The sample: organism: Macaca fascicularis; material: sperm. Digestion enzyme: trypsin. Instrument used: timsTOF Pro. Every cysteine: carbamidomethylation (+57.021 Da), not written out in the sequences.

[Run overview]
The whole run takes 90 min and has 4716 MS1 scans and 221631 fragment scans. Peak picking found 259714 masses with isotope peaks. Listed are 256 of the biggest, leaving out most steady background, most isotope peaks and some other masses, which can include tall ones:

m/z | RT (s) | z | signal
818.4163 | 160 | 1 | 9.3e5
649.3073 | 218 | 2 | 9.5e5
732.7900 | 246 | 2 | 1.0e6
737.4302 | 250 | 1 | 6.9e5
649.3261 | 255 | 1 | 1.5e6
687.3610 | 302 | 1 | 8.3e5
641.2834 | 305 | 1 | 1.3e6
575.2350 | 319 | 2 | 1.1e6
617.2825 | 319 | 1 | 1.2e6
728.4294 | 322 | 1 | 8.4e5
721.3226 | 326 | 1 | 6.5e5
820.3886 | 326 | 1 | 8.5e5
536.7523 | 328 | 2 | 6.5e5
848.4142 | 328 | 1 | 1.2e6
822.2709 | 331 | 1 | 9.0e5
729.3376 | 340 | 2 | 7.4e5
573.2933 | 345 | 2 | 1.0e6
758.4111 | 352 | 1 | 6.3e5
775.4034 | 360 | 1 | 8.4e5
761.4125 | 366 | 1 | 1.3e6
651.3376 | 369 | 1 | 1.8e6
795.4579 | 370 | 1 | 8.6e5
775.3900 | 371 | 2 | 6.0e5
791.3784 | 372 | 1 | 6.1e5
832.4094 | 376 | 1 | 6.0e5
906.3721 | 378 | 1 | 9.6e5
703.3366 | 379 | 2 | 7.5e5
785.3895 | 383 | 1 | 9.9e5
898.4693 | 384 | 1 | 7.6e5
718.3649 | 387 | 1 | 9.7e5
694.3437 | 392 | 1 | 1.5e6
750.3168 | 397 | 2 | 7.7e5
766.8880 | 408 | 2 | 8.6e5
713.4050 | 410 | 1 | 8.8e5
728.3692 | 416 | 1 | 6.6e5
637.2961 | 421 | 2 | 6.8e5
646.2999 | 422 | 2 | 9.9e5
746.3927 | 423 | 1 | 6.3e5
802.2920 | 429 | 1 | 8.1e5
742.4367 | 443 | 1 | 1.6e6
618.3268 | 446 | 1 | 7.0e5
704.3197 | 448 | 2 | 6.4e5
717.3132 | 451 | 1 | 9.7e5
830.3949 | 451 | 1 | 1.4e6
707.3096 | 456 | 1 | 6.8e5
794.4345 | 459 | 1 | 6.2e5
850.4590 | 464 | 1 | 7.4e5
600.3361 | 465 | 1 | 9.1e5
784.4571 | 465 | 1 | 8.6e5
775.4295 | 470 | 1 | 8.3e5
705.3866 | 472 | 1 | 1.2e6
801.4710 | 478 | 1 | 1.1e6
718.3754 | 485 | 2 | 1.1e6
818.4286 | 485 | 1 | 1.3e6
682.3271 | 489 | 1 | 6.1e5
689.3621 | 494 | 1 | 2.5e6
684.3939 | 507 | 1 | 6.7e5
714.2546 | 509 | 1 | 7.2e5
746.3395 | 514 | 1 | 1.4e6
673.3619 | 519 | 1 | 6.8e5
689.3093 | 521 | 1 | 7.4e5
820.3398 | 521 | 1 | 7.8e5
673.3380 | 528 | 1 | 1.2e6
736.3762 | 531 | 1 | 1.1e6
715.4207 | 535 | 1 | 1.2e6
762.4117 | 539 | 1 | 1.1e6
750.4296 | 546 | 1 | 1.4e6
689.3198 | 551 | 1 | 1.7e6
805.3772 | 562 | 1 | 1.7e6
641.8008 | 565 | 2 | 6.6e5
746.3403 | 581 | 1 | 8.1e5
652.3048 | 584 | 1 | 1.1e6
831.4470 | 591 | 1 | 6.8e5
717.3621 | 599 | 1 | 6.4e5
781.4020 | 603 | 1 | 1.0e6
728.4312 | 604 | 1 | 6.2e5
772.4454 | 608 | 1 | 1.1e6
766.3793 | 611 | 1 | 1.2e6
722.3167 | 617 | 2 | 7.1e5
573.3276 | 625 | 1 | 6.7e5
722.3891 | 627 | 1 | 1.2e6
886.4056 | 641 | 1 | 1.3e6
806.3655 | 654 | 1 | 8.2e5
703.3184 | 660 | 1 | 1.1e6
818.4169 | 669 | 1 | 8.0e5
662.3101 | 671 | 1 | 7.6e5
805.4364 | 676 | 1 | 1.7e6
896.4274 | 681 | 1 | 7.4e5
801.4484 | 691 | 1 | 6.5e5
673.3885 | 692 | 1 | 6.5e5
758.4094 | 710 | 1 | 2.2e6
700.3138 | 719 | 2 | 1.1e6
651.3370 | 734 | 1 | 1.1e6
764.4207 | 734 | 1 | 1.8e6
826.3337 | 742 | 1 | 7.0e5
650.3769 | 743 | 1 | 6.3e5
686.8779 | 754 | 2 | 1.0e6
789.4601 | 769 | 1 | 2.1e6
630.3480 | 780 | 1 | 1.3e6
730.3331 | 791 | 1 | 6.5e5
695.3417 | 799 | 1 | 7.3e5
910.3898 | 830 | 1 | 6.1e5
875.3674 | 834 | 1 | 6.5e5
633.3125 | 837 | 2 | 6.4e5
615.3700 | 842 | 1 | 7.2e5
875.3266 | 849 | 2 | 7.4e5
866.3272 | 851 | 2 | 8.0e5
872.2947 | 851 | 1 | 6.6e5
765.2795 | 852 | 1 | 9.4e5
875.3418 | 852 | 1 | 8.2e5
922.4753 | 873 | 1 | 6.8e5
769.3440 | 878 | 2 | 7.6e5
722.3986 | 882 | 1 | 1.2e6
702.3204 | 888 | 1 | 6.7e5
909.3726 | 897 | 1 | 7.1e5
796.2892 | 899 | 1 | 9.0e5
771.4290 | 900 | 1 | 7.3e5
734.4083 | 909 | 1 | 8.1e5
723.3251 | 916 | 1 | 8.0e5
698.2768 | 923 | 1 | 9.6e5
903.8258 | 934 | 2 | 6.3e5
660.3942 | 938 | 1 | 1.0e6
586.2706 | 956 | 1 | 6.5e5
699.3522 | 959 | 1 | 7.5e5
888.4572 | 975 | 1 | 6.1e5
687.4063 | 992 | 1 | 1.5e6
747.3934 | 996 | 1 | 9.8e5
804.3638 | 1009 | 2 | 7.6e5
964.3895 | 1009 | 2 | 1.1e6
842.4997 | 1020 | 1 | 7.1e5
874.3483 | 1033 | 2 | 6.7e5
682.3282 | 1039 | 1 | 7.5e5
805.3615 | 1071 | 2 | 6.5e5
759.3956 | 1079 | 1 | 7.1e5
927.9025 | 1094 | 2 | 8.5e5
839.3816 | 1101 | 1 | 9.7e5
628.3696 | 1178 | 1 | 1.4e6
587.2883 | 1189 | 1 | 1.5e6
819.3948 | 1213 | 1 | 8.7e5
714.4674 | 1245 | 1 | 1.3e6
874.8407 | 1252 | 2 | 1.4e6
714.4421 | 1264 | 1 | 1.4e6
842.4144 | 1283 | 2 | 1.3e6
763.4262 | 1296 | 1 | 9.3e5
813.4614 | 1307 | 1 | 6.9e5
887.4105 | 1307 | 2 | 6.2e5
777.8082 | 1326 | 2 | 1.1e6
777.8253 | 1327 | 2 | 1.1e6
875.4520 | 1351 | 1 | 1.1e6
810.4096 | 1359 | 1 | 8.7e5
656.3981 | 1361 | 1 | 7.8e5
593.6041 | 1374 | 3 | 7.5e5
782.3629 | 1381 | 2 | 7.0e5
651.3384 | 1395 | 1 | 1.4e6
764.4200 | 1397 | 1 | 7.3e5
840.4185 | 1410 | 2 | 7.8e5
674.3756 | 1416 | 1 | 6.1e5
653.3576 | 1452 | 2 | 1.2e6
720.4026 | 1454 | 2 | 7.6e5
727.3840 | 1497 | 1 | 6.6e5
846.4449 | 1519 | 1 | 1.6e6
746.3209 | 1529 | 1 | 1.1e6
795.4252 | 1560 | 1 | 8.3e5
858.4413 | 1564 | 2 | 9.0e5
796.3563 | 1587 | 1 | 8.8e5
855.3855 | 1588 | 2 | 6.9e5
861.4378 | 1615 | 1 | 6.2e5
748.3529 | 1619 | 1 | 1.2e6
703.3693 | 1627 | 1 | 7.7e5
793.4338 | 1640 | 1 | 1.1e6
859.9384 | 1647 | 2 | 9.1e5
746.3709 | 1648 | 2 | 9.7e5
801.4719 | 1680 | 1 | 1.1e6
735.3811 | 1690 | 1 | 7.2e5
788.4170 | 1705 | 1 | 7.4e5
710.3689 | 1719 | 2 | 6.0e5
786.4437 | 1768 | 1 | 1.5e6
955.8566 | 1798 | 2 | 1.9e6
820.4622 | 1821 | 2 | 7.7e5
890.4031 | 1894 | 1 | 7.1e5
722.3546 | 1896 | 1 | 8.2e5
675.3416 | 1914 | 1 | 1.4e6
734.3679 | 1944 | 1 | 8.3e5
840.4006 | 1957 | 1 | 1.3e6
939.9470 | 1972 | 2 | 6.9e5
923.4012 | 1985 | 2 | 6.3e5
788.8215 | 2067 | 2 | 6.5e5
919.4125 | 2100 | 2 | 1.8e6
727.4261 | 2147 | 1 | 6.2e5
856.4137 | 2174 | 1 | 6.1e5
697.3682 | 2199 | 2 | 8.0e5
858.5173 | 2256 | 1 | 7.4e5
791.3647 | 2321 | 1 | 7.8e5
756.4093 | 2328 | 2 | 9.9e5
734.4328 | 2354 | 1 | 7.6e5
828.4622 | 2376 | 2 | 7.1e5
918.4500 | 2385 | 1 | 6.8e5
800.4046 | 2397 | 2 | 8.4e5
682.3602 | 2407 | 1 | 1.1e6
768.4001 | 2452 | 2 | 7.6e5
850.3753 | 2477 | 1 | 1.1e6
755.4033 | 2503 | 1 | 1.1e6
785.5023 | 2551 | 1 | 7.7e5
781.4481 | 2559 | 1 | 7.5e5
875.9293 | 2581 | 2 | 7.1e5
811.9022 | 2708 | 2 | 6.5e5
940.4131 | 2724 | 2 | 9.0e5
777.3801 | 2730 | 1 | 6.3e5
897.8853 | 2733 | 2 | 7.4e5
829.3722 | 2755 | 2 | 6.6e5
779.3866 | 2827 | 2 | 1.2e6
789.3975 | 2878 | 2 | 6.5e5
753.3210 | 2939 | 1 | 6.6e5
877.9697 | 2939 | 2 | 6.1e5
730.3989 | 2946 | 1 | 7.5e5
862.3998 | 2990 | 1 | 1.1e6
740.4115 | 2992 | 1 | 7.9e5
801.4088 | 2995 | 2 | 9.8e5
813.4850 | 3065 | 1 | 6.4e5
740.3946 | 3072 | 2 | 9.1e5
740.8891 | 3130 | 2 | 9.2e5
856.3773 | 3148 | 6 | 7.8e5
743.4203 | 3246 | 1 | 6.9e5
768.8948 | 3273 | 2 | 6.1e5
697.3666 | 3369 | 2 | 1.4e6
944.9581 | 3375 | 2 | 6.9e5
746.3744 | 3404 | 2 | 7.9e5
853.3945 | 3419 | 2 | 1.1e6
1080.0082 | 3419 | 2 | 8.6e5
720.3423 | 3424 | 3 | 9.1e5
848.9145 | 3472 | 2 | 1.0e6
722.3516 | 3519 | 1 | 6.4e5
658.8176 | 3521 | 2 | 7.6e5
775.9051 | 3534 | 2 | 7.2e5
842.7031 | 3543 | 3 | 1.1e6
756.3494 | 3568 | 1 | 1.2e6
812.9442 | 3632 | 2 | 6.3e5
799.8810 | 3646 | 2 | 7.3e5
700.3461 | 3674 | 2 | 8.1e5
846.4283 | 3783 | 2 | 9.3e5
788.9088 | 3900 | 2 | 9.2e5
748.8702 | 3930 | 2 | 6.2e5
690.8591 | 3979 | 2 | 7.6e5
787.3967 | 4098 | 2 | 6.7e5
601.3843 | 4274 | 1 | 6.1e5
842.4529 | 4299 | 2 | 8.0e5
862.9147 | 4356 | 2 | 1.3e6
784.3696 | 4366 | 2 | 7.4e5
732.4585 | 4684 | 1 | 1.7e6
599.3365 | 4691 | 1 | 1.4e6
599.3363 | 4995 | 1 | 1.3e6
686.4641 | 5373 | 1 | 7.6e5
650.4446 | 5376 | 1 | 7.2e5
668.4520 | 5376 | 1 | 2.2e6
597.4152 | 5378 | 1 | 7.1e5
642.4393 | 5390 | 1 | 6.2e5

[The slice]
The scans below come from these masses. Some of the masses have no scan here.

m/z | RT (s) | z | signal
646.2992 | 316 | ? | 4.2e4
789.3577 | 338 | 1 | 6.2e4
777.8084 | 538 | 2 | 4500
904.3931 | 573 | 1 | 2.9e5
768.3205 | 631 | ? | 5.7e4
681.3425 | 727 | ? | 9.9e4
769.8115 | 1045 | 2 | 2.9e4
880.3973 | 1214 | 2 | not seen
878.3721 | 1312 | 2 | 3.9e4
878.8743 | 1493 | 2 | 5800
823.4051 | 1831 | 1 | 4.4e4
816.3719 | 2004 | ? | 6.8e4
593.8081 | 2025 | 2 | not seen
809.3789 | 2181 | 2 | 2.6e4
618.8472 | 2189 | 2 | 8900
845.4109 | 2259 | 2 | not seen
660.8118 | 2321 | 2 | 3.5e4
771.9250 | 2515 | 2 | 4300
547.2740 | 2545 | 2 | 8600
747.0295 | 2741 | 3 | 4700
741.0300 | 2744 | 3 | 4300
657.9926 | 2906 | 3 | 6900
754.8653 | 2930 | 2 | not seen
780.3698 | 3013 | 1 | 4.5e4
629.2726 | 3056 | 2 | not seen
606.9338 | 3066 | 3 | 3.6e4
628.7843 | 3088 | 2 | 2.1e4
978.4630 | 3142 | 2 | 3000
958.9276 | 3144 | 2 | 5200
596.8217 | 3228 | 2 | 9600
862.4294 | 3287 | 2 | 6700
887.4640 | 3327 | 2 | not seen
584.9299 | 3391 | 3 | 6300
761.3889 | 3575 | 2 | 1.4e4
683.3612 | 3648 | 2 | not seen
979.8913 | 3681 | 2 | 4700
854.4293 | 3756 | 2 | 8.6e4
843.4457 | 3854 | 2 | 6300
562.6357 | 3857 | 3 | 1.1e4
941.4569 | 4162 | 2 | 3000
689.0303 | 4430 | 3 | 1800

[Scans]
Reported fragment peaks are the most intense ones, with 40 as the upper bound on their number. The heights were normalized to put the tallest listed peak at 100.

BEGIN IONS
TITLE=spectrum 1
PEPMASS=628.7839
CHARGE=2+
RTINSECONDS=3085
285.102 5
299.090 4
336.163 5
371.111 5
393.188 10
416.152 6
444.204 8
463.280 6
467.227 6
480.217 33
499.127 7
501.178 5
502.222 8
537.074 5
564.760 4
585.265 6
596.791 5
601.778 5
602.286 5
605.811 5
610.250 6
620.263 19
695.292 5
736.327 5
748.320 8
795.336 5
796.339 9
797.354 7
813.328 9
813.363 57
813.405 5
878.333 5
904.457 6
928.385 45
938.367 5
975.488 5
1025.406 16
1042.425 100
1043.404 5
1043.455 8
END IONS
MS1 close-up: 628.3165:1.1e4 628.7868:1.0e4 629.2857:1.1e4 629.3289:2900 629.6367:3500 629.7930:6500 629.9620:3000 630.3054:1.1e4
Likeliest peptide: TLNDWFSSMR
Confidence: 0.99
Other candidates: none
Identified fragments: {"393.188": "y3+", "416.152": "internal-NDW", "444.204": "b4+", "480.217": "y4+", "610.250": "y5-NH3+", "620.263": "prec-NH3++", "796.339": "y6-NH3+", "813.363": "y6+", "928.385": "y7+", "1025.406": "y8-NH3+", "1042.425": "y8+"}

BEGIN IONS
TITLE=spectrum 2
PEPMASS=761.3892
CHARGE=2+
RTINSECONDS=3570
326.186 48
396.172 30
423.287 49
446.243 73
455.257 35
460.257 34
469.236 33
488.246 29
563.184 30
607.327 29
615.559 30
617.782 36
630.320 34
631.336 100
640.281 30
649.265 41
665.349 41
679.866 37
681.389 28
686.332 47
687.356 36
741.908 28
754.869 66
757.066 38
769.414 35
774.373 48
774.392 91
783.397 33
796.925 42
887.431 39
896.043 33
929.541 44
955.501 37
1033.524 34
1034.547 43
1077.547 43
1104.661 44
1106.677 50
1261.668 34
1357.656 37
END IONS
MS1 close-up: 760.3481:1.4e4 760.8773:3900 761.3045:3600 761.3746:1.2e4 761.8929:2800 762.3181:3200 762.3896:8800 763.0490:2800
Likeliest peptide: YPNLFISLEPNSK
Confidence: 0.99
Other candidates: none
Identified fragments: {"488.246": "b4+", "631.336": "y11++", "679.866": "y12++", "687.356": "y6+", "774.392": "y7+", "1034.547": "y9+", "1077.547": "b9+", "1261.668": "y11+", "1357.656": "b12-H2O+"}

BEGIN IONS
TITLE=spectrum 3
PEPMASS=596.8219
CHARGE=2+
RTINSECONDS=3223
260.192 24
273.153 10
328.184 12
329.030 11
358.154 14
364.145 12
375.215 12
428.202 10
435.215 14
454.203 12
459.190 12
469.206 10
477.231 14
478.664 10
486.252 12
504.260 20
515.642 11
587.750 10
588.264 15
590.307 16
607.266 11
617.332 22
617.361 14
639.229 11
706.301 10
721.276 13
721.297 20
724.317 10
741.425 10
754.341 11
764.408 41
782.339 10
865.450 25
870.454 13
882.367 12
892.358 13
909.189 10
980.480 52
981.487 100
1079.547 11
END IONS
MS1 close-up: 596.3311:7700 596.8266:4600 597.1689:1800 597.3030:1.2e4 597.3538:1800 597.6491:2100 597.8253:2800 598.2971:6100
Likeliest peptide: LVDTFLEDIK
Confidence: 0.99
Other candidates: none
Identified fragments: {"260.192": "y2+", "328.184": "b3+", "358.154": "internal-LED", "364.145": "internal-DTF", "375.215": "y3+", "477.231": "internal-DTFL", "486.252": "y4-H2O+", "504.260": "y4+", "617.332": "y5+", "764.408": "y6+", "865.450": "y7+", "980.480": "y8+", "1079.547": "y9+"}

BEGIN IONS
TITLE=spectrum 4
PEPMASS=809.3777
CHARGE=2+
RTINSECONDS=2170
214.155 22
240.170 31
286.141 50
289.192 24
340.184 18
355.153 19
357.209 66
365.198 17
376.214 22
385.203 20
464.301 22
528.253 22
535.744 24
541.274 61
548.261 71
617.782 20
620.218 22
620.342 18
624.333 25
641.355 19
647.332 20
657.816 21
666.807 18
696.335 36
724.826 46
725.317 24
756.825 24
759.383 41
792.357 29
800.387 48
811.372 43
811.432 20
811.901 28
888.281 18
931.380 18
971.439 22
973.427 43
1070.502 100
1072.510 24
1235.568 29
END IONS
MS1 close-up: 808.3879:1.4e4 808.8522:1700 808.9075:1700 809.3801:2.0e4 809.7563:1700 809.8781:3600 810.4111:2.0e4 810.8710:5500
Likeliest peptide: LGDVYVN(-17.03)DAFGTAHR
Confidence: 0.75
Other candidates: none
Identified fragments: {"286.141": "b3+", "357.209": "a4+", "365.198": "y3-H2O+", "385.203": "b4+", "535.744": "y10++", "541.274": "y5+", "548.261": "b5+", "647.332": "b6+", "657.816": "y12-H2O++", "666.807": "y12++", "759.383": "y7+", "800.387": "prec-H2O++", "971.439": "y9+", "1070.502": "y10+", "1235.568": "b12+"}

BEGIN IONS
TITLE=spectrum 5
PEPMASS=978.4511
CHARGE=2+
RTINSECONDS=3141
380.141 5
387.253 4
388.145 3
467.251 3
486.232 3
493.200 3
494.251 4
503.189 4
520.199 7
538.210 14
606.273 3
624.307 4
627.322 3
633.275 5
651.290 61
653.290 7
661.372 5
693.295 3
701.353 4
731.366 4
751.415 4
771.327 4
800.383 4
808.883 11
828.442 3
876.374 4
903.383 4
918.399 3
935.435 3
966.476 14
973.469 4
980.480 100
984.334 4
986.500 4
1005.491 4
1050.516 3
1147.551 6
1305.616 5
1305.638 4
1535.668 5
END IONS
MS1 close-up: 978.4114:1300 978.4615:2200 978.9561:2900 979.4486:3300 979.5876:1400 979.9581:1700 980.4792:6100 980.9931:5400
Likeliest peptide: not identified

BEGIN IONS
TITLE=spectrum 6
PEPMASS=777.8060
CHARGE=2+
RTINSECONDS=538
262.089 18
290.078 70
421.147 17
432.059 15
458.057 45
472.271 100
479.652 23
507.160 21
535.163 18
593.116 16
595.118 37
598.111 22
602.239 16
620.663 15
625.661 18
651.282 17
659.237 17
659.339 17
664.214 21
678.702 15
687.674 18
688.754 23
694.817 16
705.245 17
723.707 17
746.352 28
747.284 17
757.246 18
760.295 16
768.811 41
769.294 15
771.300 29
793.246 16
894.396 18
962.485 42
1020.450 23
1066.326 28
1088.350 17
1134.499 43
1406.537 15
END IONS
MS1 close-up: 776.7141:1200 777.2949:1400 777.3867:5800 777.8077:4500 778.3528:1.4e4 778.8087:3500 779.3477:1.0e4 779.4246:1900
Likeliest peptide: CEMNQM(+15.99)SGEPLDK
Confidence: 0.90
Other candidates: none
Identified fragments: {"290.078": "b2+", "472.271": "y4+", "535.163": "b4+", "768.811": "prec-H2O++", "769.294": "prec-NH3++", "1020.450": "y9+", "1066.326": "b9-NH3+", "1134.499": "y10+"}

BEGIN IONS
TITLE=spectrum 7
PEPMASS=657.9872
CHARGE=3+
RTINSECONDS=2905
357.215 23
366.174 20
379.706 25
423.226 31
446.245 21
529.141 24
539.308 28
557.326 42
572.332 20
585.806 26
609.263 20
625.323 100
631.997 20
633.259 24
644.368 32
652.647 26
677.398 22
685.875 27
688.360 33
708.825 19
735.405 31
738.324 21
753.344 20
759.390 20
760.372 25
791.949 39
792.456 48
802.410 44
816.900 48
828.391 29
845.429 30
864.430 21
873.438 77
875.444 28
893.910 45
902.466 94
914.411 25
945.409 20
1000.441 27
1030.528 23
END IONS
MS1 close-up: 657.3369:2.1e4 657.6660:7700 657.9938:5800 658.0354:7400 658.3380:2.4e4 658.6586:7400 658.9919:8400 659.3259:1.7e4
Likeliest peptide: KIDSLMNAVGCLKS(+79.97)EVK
Confidence: 0.98
Other candidates: none
Identified fragments: {"357.215": "b3+", "423.226": "y7-H3PO4++", "539.308": "b5-H2O+", "557.326": "b5+", "572.332": "y5-H3PO4+", "625.323": "prec-H3PO4+++", "688.360": "b6+", "759.390": "y14-H3PO4++", "802.410": "b7+", "816.900": "y15-H3PO4++", "864.430": "b16-H3PO4++", "873.438": "b8+", "902.466": "y8-H3PO4+", "1000.441": "y8+"}

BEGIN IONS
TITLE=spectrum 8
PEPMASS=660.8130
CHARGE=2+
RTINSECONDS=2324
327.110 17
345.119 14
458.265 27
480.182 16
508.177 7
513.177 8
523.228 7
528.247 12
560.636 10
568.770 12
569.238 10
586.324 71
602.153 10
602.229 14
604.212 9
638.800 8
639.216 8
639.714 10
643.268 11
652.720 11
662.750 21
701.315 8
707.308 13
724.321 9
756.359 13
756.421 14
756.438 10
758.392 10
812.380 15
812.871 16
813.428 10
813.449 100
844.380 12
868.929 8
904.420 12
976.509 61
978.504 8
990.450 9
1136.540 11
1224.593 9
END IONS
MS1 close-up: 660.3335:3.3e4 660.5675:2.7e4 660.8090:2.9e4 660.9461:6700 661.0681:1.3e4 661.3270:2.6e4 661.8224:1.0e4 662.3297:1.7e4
Likeliest peptide: PSCYGGIGAPVSR
Confidence: 0.99
Other candidates: none
Identified fragments: {"327.110": "b3-H2O+", "345.119": "b3+", "458.265": "y4+", "480.182": "a4+", "508.177": "b4+", "568.770": "y11++", "586.324": "y6+", "604.212": "b6-H2O+", "756.438": "y8+", "813.449": "y9+", "976.509": "y10+", "1136.540": "y11+"}

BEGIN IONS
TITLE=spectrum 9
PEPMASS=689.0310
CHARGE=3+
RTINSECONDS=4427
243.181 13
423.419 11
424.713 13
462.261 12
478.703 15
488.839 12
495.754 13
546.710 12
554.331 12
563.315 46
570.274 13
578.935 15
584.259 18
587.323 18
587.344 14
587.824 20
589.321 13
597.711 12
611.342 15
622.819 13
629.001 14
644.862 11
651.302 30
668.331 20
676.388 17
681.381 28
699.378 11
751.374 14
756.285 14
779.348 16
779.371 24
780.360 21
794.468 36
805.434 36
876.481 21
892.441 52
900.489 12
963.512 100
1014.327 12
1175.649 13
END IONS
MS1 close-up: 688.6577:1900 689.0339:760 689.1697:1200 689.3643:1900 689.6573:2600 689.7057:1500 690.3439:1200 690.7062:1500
Likeliest peptide: KLS(+79.97)EIQIPISAELPAFTK
Confidence: 0.85
Other candidates: none
Identified fragments: {"563.315": "y5+", "587.323": "y11++", "587.824": "y11++ M+1", "651.302": "b5+", "676.388": "y6+", "681.381": "b6-H3PO4+", "699.378": "y13-NH3++", "779.371": "b6+", "794.468": "b7-H3PO4+", "805.434": "y7+", "876.481": "y8+", "892.441": "b7+", "963.512": "y9+"}

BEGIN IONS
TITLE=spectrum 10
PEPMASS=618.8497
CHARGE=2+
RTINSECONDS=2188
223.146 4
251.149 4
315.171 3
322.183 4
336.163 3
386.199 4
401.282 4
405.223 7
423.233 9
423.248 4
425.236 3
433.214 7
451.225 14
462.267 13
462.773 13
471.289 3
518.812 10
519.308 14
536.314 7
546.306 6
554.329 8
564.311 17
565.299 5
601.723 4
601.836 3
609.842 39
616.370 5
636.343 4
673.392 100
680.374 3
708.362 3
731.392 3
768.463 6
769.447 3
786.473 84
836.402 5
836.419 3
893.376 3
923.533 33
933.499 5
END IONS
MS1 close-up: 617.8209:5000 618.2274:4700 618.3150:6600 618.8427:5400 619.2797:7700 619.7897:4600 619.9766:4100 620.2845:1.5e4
Likeliest peptide: EALHLGSQLLR
Confidence: 0.99
Other candidates: none
Identified fragments: {"251.149": "internal-LH", "322.183": "internal-ALH", "386.199": "internal-LGSQ", "401.282": "y3+", "423.233": "a4+", "433.214": "b4-H2O+", "451.225": "b4+", "462.267": "y8++", "462.773": "y8++ M+1", "518.812": "y9++", "536.314": "a5+", "554.329": "y10++", "564.311": "b5+", "609.842": "prec-H2O++", "616.370": "y5+", "673.392": "y6+", "708.362": "b7+", "768.463": "y7-H2O+", "769.447": "y7-NH3+", "786.473": "y7+", "836.419": "b8+", "923.533": "y8+"}

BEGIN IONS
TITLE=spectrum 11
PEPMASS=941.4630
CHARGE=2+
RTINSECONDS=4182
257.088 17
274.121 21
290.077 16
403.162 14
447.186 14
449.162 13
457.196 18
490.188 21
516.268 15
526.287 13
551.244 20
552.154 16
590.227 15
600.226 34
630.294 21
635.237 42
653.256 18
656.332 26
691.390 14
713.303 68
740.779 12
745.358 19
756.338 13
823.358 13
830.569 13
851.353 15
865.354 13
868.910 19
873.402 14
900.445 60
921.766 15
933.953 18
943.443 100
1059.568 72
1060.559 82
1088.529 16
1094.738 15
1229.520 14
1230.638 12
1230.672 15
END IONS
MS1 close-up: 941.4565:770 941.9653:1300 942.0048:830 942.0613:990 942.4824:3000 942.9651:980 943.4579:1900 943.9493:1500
Likeliest peptide: LCESYGLPLTEDILMK
Confidence: 0.90
Other candidates: none
Identified fragments: {"274.121": "b2+", "403.162": "b3+", "490.188": "b4+", "635.237": "b5-H2O+", "653.256": "b5+", "823.358": "b7+", "1059.568": "y9+"}

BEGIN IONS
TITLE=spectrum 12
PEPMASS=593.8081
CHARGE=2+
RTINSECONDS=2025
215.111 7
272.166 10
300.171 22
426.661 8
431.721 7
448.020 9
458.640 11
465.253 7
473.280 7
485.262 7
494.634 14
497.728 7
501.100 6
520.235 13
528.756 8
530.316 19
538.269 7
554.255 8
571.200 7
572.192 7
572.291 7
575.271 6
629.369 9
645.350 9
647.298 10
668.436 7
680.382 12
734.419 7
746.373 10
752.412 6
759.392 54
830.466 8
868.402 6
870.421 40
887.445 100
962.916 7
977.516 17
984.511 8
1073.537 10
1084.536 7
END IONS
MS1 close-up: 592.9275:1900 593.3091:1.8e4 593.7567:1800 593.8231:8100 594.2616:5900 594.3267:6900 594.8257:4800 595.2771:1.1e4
Likeliest peptide: IWQNDILER
Confidence: 0.99
Other candidates: none
Identified fragments: {"300.171": "b2+", "528.756": "y8-NH3++", "530.316": "y4+", "645.350": "y5+", "759.392": "y6+", "870.421": "y7-NH3+", "887.445": "y7+", "1073.537": "y8+"}

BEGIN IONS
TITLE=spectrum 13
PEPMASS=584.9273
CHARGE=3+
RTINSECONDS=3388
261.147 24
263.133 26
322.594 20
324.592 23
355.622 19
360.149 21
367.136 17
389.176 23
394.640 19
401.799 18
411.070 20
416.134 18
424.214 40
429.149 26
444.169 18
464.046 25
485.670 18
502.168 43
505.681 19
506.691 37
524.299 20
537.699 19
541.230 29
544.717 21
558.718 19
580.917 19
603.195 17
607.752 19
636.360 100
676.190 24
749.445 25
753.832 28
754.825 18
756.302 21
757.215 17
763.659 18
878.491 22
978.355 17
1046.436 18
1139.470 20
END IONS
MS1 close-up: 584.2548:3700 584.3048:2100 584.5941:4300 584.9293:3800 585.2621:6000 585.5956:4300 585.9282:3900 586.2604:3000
Likeliest peptide: VFAAGEETAHM(+15.99)SLMDK
Confidence: 0.40
Other candidates: VFAAGEETAHMSLM(+15.99)DK (0.20)
Identified fragments for the first candidate: {"753.832": "y14++"}

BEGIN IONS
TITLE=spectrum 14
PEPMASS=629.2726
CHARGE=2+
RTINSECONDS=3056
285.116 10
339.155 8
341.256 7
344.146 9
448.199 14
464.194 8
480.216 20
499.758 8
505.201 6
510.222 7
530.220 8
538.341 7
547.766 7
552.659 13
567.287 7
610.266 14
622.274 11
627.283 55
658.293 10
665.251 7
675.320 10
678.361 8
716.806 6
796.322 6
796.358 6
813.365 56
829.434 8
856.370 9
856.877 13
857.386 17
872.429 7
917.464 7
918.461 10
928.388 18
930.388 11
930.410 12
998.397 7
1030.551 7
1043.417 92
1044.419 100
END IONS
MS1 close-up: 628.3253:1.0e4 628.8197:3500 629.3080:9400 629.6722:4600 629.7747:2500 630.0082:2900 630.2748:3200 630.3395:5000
Relative to scan 1, this peptide measures about 0.98 Da heavier. Recurring here: that scan's y4+, y6+ and y7+. Moved by the same mass: that scan's y8+ to 1043.417.
Likeliest peptide: TLN(+0.98)DWFSSMR
Confidence: 0.99
Other candidates: none
Identified fragments: {"480.216": "y4+", "530.220": "internal-LN(+0.98)DW", "610.266": "y5-NH3+", "627.283": "y5+", "796.322": "y6-NH3+", "813.365": "y6+", "928.388": "y7+", "1043.417": "y8+", "1044.419": "y8+ M+1"}

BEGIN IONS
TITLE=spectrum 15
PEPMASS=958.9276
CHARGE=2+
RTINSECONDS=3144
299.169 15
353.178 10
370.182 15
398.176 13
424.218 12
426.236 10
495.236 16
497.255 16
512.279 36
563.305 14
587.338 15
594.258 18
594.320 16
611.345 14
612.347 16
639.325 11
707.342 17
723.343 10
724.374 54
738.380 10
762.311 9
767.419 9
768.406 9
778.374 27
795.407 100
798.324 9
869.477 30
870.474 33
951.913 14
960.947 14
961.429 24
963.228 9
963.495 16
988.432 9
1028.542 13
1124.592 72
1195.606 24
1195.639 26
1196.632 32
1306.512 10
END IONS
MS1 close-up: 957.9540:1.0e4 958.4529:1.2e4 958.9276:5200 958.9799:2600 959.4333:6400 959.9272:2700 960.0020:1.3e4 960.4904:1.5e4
Likeliest peptide: NLAAAAVEEYSCEFGSAK
Confidence: 0.60
Other candidates: none
Identified fragments: {"299.169": "b3+", "353.178": "b4-NH3+", "424.218": "b5-NH3+", "512.279": "b6+", "594.320": "b7-NH3+", "611.345": "b7+", "1306.512": "y11+"}

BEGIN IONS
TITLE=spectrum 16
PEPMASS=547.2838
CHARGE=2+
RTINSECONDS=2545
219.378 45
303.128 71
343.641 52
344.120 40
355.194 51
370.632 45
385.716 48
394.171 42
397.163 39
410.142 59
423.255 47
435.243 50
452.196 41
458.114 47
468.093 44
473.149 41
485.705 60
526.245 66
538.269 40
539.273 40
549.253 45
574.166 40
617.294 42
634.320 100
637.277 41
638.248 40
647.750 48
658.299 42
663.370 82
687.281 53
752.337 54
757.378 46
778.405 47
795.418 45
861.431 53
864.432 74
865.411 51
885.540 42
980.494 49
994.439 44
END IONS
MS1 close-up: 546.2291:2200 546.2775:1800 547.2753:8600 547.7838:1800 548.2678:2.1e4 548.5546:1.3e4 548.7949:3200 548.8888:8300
Likeliest peptide: IADMPLHSPL
Confidence: 0.50
Other candidates: none
Identified fragments: {"435.243": "y4-H2O+", "663.370": "y6+", "778.405": "b7+", "865.411": "b8+", "980.494": "y9+"}

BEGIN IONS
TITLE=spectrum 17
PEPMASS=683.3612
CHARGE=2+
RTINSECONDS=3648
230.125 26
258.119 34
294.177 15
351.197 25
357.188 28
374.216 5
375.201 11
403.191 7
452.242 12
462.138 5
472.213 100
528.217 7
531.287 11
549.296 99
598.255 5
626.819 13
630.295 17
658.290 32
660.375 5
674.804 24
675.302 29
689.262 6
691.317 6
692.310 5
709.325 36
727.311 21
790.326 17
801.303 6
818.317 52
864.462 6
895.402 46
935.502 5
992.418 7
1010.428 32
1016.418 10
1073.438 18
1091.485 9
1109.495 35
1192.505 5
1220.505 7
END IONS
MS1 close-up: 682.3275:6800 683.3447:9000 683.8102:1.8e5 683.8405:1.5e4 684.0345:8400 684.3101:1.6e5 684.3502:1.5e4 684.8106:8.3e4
Likeliest peptide: IPGYAGFFPQLR
Confidence: 0.70
Other candidates: none
Identified fragments: {"626.819": "y11++", "660.375": "y5+", "864.462": "y7+", "935.502": "y8+"}

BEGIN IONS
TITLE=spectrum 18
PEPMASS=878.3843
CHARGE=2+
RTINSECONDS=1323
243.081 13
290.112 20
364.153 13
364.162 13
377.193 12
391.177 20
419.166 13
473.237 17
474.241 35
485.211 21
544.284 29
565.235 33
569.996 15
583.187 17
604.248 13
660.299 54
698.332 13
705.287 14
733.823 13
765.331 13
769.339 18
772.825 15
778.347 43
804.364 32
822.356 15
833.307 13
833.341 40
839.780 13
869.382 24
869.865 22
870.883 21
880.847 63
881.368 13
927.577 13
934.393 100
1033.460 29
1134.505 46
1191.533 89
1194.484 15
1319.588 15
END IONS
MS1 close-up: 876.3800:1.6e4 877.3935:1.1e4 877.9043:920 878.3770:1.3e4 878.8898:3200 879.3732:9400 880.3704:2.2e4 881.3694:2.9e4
Likeliest peptide: MASFQGTVTCEAPNSR
Confidence: 0.99
Other candidates: none
Identified fragments: {"290.112": "b3+", "419.166": "b4-H2O+", "473.237": "y4+", "544.284": "y5+", "565.235": "b5+", "604.248": "b6-H2O+", "660.299": "y12++", "705.287": "b7-H2O+", "733.823": "y13++", "804.364": "b8-H2O+", "822.356": "b8+", "833.341": "y7+", "869.382": "prec-H2O++", "869.865": "prec-NH3++", "934.393": "y8+", "1033.460": "y9+", "1134.505": "y10+", "1191.533": "y11+", "1194.484": "b11-H2O+", "1319.588": "y12+"}

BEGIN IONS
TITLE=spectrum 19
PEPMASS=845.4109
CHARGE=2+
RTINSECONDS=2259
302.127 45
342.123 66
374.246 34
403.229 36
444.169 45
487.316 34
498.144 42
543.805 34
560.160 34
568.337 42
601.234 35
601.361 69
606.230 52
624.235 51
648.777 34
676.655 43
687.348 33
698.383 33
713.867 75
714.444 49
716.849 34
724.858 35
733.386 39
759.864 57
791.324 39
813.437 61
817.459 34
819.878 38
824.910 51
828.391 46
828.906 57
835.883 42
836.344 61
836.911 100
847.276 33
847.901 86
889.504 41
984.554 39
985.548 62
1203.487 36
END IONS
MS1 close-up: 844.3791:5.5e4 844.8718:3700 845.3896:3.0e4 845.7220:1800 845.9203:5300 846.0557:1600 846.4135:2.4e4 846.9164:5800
Likeliest peptide: SSLTDDNNEINLNIK
Confidence: 0.80
Other candidates: none
Identified fragments: {"374.246": "y3+", "487.316": "y4+", "601.361": "y5+", "714.444": "y6+", "836.911": "prec-NH3++"}

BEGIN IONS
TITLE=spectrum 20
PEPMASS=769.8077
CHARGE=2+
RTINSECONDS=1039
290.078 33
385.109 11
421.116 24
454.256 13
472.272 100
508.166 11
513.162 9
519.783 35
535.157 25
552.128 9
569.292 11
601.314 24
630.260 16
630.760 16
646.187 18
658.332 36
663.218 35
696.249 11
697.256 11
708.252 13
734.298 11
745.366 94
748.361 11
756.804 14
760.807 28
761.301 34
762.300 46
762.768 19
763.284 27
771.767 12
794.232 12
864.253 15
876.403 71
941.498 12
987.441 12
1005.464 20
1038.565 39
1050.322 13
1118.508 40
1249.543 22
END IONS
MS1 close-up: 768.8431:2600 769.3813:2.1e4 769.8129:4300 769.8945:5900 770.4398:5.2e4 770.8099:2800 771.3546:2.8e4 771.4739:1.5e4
Against scan 6, the neutral mass is about 16.00 Da lighter. Shared peaks include scan 6's b2+, b4+ and y4+. Moved by the same mass: that scan's y10+ to 1118.508.
Likeliest peptide: CEMNQMSGEPLDK
Confidence: 0.99
Other candidates: none
Identified fragments: {"290.078": "b2+", "421.116": "b3+", "472.272": "y4+", "535.157": "b4+", "601.314": "y5+", "646.187": "b5-NH3+", "658.332": "y6+", "663.218": "b5+", "745.366": "y7+", "760.807": "prec-H2O++", "761.301": "prec-NH3++", "864.253": "b7-NH3+", "876.403": "y8+", "987.441": "y9-NH3+", "1050.322": "b9-NH3+", "1118.508": "y10+", "1249.543": "y11+"}

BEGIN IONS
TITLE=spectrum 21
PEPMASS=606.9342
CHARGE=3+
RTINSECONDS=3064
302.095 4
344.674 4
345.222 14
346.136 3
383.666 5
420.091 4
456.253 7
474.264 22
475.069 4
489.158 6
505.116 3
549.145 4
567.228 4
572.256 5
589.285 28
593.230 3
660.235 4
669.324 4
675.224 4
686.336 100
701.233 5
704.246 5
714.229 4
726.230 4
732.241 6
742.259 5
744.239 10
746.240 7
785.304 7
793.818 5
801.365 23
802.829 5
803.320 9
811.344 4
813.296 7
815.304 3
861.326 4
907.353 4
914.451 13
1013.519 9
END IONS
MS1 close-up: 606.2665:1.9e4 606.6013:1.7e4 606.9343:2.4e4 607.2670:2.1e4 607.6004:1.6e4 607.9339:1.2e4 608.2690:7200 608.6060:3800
Likeliest peptide: WQLNGSDIDMSMEHR
Confidence: 0.30
Other candidates: EENSAEEQALEEQNAK (0.05)
Identified fragments for the first candidate: {"686.336": "b6+", "801.365": "b7+", "914.451": "b8+"}

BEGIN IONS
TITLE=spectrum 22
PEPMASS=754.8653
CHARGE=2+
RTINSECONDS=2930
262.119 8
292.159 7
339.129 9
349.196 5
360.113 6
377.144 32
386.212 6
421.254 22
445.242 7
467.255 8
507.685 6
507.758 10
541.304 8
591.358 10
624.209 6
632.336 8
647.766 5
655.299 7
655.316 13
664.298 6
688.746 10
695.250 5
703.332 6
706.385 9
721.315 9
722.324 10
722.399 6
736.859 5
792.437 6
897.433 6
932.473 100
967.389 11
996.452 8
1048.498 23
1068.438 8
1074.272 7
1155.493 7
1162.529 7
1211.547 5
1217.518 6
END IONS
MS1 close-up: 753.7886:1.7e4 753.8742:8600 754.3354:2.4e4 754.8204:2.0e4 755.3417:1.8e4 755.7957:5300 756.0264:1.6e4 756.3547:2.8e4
Likeliest peptide: TVFNDPEDAVFVR
Confidence: 0.90
Other candidates: none
Identified fragments: {"377.144": "internal-FND", "421.254": "y3+", "591.358": "y5+", "706.385": "y6+", "932.473": "y8+"}

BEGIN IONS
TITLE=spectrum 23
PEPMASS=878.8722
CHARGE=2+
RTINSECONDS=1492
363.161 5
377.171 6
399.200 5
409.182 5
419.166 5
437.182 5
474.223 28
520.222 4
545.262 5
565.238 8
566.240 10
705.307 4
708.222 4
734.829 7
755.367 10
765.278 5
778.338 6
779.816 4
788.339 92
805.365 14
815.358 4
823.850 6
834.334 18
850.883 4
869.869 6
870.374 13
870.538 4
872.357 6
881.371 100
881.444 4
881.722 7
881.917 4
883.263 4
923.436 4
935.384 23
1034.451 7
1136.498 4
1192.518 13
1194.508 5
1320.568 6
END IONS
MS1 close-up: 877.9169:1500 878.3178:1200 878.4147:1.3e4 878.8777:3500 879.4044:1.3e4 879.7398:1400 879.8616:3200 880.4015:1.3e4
Compared with scan 18, this peptide measures about 0.98 Da heavier. Recurring here: scan 18's b5+. Shifted by that mass: that scan's y4+ to 474.223, y5+ to 545.262, y7+ to 834.334, y8+ to 935.384, y9+ to 1034.451.
Likeliest peptide: MASFQGTVTCEAPN(+0.98)SR
Confidence: 0.95
Other candidates: none
Identified fragments: {"363.161": "internal-SFQ", "377.171": "y3+", "419.166": "b4-H2O+", "437.182": "b4+", "474.223": "y4+", "545.262": "y5+", "565.238": "b5+", "705.307": "b7-H2O+", "834.334": "y7+", "869.869": "prec-H2O++", "870.374": "prec-NH3++", "923.436": "b9+", "935.384": "y8+", "1034.451": "y9+", "1192.518": "y11+", "1320.568": "y12+"}

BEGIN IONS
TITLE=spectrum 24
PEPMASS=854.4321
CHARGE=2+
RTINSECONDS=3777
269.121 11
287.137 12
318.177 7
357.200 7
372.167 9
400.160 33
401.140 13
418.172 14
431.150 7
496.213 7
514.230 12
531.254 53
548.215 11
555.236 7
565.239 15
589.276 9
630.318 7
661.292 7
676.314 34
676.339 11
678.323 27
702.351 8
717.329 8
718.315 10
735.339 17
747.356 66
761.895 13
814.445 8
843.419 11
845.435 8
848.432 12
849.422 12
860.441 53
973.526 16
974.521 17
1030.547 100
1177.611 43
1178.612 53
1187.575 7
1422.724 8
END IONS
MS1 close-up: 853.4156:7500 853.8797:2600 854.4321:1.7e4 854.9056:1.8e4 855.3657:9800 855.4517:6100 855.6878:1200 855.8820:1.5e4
Likeliest peptide: NATMIFGILASNNDVK
Confidence: 0.99
Other candidates: none
Identified fragments: {"269.121": "b3-H2O+", "287.137": "b3+", "318.177": "internal-IFG", "400.160": "b4-H2O+", "401.140": "b4-NH3+", "418.172": "b4+", "431.150": "internal-SNND", "514.230": "b5-NH3+", "531.254": "b5+", "661.292": "b6-NH3+", "676.314": "y6+", "678.323": "b6+", "717.329": "b7-H2O+", "718.315": "b7-NH3+", "735.339": "b7+", "747.356": "y7+", "761.895": "y14++", "843.419": "y8-NH3+", "845.435": "prec-H2O++", "848.432": "b8+", "860.441": "y8+", "973.526": "y9+", "974.521": "y9+ M+1", "1030.547": "y10+", "1177.611": "y11+", "1178.612": "y11+ M+1"}

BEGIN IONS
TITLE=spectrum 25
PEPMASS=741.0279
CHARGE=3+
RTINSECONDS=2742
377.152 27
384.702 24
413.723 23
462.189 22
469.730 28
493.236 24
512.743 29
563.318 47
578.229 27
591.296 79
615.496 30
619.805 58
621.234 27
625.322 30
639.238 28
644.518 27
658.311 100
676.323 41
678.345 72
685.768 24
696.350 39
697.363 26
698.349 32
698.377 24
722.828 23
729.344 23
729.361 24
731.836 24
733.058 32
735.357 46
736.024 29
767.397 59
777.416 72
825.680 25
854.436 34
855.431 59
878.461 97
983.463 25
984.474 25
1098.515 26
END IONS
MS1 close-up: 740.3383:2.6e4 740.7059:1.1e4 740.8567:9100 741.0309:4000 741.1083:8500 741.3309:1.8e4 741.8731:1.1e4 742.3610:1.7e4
Likeliest peptide: ERPELAASEGGT(-18.01)YTVDFLQR
Confidence: 0.35
Other candidates: none
Identified fragments: {"512.743": "y8-NH3++", "563.318": "y4+", "591.296": "y10++", "619.805": "y11++", "625.322": "b5+", "678.345": "y5+", "696.350": "b6+", "722.828": "b14++", "735.357": "prec-NH3+++", "767.397": "b7+", "777.416": "y6+", "854.436": "b8+", "855.431": "y16++", "878.461": "y7+", "983.463": "b9+", "984.474": "b9+ M+1"}

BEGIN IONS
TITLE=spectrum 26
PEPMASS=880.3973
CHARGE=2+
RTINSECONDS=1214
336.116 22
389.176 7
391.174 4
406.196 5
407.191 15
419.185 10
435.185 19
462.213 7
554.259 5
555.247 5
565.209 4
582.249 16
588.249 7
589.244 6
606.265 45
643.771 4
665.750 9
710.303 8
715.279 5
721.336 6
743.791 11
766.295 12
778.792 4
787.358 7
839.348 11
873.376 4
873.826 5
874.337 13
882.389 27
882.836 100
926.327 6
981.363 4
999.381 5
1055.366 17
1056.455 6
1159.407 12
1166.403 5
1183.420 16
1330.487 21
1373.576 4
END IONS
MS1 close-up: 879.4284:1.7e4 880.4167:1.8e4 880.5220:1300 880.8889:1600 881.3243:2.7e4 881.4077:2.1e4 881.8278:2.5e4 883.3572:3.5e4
Likeliest peptide: VSSISTEDGYTDVSSGR
Confidence: 0.90
Other candidates: none
Identified fragments: {"389.176": "y4-NH3+", "462.213": "y9-H2O++", "643.771": "y12++", "721.336": "y7+", "787.358": "y15++", "1056.455": "y10+", "1373.576": "y13+"}

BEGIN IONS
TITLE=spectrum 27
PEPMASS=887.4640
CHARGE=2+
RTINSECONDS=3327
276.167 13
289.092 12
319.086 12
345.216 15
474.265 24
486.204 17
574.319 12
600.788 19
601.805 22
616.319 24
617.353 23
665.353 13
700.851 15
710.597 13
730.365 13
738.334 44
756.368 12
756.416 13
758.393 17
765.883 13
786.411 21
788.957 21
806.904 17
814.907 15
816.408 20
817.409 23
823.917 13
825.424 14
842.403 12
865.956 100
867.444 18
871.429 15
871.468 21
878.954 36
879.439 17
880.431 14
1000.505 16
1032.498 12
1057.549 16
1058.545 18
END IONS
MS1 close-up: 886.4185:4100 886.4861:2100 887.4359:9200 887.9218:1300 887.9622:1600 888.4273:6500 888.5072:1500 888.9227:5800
Likeliest peptide: unassigned

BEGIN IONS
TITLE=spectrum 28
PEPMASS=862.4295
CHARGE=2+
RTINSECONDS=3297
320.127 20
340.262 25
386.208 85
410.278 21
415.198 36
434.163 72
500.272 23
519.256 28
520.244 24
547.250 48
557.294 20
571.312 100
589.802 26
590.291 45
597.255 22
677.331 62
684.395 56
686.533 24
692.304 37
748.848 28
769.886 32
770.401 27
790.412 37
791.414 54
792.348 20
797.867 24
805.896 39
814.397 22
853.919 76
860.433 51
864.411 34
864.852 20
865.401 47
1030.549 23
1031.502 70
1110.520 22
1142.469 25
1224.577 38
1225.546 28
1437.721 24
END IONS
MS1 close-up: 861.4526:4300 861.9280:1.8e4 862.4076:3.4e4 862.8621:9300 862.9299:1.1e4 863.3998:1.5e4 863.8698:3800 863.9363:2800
Against scan 24, this peptide measures about 15.99 Da heavier. Shared peaks include scan 24's y8+ and y10+. Shifted by that mass, divided by the ion's charge: that scan's b4+ to 434.163, b5+ to 547.250, b8+ to 864.411, y14++ to 769.886.
Likeliest peptide: NATM(+15.99)IFGILASNNDVK
Confidence: 0.90
Other candidates: none
Identified fragments: {"434.163": "b4+", "547.250": "b5+", "769.886": "y14++", "853.919": "prec-NH3++", "860.433": "y8+", "864.411": "b8+", "1030.549": "y10+", "1031.502": "b10-NH3+", "1437.721": "y13+"}

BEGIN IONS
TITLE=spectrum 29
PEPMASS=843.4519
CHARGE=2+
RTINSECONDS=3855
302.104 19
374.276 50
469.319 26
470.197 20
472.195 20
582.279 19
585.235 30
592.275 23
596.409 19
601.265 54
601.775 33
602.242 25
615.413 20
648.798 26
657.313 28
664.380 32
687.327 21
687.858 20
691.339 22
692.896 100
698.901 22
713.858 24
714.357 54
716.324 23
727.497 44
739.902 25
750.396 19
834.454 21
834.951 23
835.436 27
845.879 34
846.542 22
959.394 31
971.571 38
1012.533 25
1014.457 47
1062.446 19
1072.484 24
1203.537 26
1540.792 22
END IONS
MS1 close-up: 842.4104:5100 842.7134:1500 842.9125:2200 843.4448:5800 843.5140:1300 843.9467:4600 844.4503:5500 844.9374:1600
Likeliest peptide: WDGKDLEDLQILIK
Confidence: 0.90
Other candidates: none
Identified fragments: {"302.104": "b2+", "470.197": "b4-NH3+", "585.235": "b5-NH3+", "602.242": "b5+", "648.798": "b11-NH3++", "657.313": "b11++", "664.380": "y11++", "692.896": "y12++", "713.858": "b12++", "727.497": "y6+", "750.396": "y13++", "834.454": "prec-H2O++", "834.951": "prec-NH3++", "959.394": "b8+", "971.571": "y8+", "1072.484": "b9+"}

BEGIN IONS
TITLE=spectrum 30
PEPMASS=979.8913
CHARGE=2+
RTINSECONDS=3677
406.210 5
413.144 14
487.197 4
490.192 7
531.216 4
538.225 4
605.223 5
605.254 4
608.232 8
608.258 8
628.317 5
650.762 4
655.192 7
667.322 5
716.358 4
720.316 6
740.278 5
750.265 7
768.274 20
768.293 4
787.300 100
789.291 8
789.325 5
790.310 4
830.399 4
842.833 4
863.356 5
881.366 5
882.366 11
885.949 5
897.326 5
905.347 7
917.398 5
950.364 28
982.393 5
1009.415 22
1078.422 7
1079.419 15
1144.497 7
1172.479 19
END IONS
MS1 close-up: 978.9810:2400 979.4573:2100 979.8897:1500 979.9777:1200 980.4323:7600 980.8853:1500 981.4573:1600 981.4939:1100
Likeliest peptide: ICDTDYIQYPNYCSF
Confidence: 0.99
Other candidates: none
Identified fragments: {"413.144": "y3+", "490.192": "b4+", "538.225": "internal-YPNY", "605.223": "b5+", "750.265": "b6-H2O+", "768.293": "b6+", "787.300": "y6+", "863.356": "b7-H2O+", "881.366": "b7+", "950.364": "y7+", "1009.415": "b8+", "1078.422": "y8+", "1172.479": "b9+"}

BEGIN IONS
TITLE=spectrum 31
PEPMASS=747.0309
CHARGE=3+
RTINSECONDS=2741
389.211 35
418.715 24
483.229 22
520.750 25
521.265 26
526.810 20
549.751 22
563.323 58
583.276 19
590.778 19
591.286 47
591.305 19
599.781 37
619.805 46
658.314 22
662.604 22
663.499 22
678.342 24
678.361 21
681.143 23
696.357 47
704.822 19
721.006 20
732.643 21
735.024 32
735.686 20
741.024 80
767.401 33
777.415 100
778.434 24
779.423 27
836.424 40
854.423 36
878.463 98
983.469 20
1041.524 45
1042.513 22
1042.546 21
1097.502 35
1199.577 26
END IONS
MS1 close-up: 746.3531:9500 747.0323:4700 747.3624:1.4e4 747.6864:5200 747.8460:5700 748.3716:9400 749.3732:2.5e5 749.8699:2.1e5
Likeliest peptide: ERPELAASEGGTYTVDFLQR
Confidence: 0.98
Other candidates: none
Identified fragments: {"389.211": "y6++", "418.715": "b8-H2O++", "483.229": "b9-H2O++", "520.750": "b10++", "521.265": "y8++", "563.323": "y4+", "590.778": "b12-H2O++", "591.286": "y10-H2O++", "599.781": "b12++", "619.805": "y11-H2O++", "678.342": "y5+", "696.357": "b6+", "741.024": "prec-H2O+++", "767.401": "b7+", "777.415": "y6+", "836.424": "b8-H2O+", "854.423": "b8+", "878.463": "y7+", "983.469": "b9+", "1041.524": "y8+", "1097.502": "b11+"}

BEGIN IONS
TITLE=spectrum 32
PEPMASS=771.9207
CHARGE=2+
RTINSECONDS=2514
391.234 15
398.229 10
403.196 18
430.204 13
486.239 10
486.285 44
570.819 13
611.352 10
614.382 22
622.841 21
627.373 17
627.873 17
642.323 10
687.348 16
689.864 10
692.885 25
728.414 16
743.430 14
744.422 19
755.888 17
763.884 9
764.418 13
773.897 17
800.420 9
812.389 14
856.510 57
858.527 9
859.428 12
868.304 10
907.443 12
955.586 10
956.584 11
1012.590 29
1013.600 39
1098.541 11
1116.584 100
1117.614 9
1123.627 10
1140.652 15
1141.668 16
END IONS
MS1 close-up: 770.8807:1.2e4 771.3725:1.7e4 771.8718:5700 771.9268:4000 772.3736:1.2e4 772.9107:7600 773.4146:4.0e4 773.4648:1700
Likeliest peptide: SAMLQGVLEKPLEK
Confidence: 0.99
Other candidates: none
Identified fragments: {"403.196": "b4+", "486.285": "y4+", "614.382": "y5+", "627.373": "y11++", "627.873": "y11++ M+1", "687.348": "b7+", "689.864": "b13-H2O++", "692.885": "y12++", "728.414": "y13++", "743.430": "y6+", "800.420": "b8+", "856.510": "y7+", "955.586": "y8+", "956.584": "y8+ M+1", "1012.590": "y9+", "1123.627": "y10-NH3+", "1140.652": "y10+"}

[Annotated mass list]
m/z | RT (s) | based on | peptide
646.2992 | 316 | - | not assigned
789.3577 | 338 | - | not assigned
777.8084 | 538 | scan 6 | CEMNQM(+15.99)SGEPLDK
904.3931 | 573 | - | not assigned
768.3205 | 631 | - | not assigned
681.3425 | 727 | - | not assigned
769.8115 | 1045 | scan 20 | CEMNQMSGEPLDK
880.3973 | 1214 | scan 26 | VSSISTEDGYTDVSSGR
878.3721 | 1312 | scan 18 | MASFQGTVTCEAPNSR
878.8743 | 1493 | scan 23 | MASFQGTVTCEAPN(+0.98)SR
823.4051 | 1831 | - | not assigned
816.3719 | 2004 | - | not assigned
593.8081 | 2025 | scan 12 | IWQNDILER
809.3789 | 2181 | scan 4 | LGDVYVN(-17.03)DAFGTAHR (uncertain)
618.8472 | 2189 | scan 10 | EALHLGSQLLR
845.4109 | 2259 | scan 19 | SSLTDDNNEINLNIK (uncertain)
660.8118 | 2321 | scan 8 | PSCYGGIGAPVSR
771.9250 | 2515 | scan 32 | SAMLQGVLEKPLEK
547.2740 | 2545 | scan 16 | IADMPLHSPL (uncertain)
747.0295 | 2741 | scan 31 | ERPELAASEGGTYTVDFLQR
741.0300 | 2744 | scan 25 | ERPELAASEGGT(-18.01)YTVDFLQR (only a guess)
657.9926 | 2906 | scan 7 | KIDSLMNAVGCLKS(+79.97)EVK
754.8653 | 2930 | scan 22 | TVFNDPEDAVFVR
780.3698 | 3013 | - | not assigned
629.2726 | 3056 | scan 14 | TLN(+0.98)DWFSSMR
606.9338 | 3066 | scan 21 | WQLNGSDIDMSMEHR (only a guess)
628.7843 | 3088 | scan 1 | TLNDWFSSMR
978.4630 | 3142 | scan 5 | not assigned
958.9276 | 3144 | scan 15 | NLAAAAVEEYSCEFGSAK (uncertain)
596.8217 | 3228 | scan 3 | LVDTFLEDIK
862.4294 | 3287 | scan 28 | NATM(+15.99)IFGILASNNDVK
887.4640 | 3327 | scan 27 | not assigned
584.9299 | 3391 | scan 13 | VFAAGEETAHM(+15.99)SLMDK (only a guess)
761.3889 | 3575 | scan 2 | YPNLFISLEPNSK
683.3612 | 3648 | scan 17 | IPGYAGFFPQLR (uncertain)
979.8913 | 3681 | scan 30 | ICDTDYIQYPNYCSF
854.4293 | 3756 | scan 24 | NATMIFGILASNNDVK
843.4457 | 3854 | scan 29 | WDGKDLEDLQILIK
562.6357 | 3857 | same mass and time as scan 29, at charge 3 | WDGKDLEDLQILIK
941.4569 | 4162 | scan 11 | LCESYGLPLTEDILMK
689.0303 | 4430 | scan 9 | KLS(+79.97)EIQIPISAELPAFTK